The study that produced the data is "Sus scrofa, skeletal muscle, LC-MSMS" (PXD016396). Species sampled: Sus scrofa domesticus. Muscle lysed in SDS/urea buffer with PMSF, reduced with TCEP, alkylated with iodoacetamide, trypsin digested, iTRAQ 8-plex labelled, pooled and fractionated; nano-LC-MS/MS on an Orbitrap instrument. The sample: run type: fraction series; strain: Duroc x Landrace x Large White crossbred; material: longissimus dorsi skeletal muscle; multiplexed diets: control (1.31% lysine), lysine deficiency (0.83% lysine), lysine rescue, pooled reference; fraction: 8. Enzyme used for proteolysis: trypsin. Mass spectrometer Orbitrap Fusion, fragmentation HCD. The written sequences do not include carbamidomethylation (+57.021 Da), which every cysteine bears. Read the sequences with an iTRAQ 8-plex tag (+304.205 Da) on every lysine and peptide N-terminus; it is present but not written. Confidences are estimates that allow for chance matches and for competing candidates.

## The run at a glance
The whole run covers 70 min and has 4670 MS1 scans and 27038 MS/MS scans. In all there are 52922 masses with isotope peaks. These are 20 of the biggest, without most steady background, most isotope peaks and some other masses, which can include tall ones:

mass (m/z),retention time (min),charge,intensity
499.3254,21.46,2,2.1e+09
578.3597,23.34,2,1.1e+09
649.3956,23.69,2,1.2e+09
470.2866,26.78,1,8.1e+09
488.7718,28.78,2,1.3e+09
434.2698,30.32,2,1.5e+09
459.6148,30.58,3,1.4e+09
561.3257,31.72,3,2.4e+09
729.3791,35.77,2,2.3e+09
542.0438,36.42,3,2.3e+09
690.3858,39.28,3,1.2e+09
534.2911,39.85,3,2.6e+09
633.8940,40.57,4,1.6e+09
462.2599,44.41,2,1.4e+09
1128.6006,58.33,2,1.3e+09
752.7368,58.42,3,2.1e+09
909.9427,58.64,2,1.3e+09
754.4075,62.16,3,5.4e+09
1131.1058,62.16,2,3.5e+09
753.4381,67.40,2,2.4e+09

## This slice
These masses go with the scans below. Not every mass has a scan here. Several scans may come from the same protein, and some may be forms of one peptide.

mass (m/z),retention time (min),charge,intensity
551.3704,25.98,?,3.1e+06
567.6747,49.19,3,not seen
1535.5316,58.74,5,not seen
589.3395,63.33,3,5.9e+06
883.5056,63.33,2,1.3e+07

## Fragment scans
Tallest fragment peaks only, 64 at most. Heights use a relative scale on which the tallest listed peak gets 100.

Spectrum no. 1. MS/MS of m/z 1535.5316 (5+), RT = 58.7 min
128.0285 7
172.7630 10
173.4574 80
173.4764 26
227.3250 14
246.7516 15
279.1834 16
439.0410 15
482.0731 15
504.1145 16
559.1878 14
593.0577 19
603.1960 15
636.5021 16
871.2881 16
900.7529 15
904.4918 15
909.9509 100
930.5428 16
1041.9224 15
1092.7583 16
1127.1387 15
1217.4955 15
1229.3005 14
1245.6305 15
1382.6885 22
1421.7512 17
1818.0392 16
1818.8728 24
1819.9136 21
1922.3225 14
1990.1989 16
Match: no reliable match

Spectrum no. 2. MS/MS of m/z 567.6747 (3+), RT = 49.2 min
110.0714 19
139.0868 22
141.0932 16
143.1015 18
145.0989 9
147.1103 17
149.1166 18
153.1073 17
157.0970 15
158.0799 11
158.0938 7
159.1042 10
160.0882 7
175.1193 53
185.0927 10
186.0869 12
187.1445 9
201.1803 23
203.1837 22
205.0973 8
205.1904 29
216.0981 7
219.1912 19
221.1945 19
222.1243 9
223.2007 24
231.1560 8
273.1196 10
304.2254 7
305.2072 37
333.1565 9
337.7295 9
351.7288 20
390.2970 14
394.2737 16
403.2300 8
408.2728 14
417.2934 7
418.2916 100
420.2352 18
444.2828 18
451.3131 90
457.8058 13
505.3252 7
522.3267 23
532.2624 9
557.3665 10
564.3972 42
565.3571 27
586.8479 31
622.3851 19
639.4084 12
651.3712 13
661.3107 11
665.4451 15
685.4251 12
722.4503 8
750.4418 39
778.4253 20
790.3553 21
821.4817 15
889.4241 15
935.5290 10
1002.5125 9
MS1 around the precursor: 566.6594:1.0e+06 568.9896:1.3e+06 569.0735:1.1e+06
Match: IFGQANTTLK - high
From: Long-chain-fatty-acid--CoA ligase (ACSL1, A0A0B8S0C6)
Identified fragments: 390.2970: a1, 418.2916: b1, 451.3131: y1, 564.3972: y2, 565.3571: b2, 622.3851: b3, 665.4451: y3, 722.4503: a4, 750.4418: b4, 821.4817: b5, 935.5290: b6

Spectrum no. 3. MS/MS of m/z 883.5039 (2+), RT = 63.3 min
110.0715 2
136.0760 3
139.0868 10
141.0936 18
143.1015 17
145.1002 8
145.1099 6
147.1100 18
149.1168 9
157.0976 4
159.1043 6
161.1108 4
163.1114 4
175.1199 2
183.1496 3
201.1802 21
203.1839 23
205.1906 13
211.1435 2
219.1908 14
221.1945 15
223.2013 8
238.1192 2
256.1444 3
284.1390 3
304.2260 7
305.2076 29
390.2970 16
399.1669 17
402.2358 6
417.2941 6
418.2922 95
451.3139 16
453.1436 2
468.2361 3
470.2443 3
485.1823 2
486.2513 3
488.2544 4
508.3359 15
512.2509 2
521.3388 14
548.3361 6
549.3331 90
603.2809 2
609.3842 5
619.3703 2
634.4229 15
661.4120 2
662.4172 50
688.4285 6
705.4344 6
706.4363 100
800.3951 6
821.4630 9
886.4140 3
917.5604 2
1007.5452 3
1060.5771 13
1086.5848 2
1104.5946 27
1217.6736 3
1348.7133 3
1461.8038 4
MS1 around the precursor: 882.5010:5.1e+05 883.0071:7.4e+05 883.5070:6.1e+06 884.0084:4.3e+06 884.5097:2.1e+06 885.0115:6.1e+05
Match: IMLPWDPTGK - high
From: Small ribosomal subunit protein uS3 (RPS3, Q0Z8U2)
Identified fragments: 183.1496: int(LP-CO), 211.1435: int(LP), 256.1444: int(PW-CO), 284.1390: int(PW), 390.2970: a1, 399.1669: int(PWD), 418.2922: b1, 451.3139: y1, 508.3359: y2, 512.2509: int(LPWD), 521.3388: a2, 549.3331: b2, 609.3842: y3, 634.4229: a3, 662.4172: b3, 688.4285: y4-H2O, 706.4363: y4, 821.4630: y5, 1007.5452: y6, 1060.5771: b6, 1086.5848: y7-H2O, 1104.5946: y7, 1217.6736: y8, 1348.7133: y9

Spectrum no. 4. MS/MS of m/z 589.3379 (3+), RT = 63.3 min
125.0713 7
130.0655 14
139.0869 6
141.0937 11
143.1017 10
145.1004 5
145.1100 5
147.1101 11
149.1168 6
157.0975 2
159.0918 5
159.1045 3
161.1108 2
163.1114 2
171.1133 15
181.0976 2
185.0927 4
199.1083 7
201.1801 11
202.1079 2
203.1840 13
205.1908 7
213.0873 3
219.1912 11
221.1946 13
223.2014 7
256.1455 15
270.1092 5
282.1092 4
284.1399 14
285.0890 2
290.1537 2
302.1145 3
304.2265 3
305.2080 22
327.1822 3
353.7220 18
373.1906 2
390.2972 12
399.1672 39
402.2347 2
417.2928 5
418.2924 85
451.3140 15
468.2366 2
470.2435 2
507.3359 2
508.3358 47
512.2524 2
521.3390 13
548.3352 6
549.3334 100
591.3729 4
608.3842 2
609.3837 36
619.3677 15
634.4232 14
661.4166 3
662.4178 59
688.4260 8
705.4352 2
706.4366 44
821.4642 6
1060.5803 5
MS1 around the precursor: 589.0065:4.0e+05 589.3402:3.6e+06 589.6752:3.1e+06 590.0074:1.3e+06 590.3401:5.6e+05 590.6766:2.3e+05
Same neutral mass as scan 3, at another charge and at about the same time. Recurring here: scan 3's b2, b3, b6, y1, y2, y3, y4 and y5.
Match: IMLPWDPTGK - high
From: Small ribosomal subunit protein uS3 (RPS3, Q0Z8U2)
Identified fragments: 159.0918: immonium W, 171.1133: int(PT-CO), 181.0976: int(PT-H2O), 185.0927: int(DP-CO), 199.1083: int(PT), 213.0873: int(DP), 256.1455: int(PW-CO), 284.1399: int(PW), 302.1145: int(WD), 353.7220: y4++, 390.2972: a1, 399.1672: int(PWD), 402.2347: y5-H2O++, 418.2924: b1, 451.3140: y1, 508.3358: y2, 521.3390: a2, 549.3334: b2, 591.3729: y3-H2O, 609.3837: y3, 634.4232: a3, 662.4178: b3, 688.4260: y4-H2O, 706.4366: y4, 821.4642: y5, 1060.5803: b6

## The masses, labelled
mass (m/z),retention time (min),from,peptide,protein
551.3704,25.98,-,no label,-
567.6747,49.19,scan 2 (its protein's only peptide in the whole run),IFGQANTTLK,ACSL1 (rests on one peptide)
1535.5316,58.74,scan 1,no label,-
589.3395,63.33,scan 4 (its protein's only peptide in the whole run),IMLPWDPTGK,RPS3 (rests on one peptide)
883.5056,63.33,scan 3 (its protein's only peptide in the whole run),IMLPWDPTGK,RPS3 (rests on one peptide)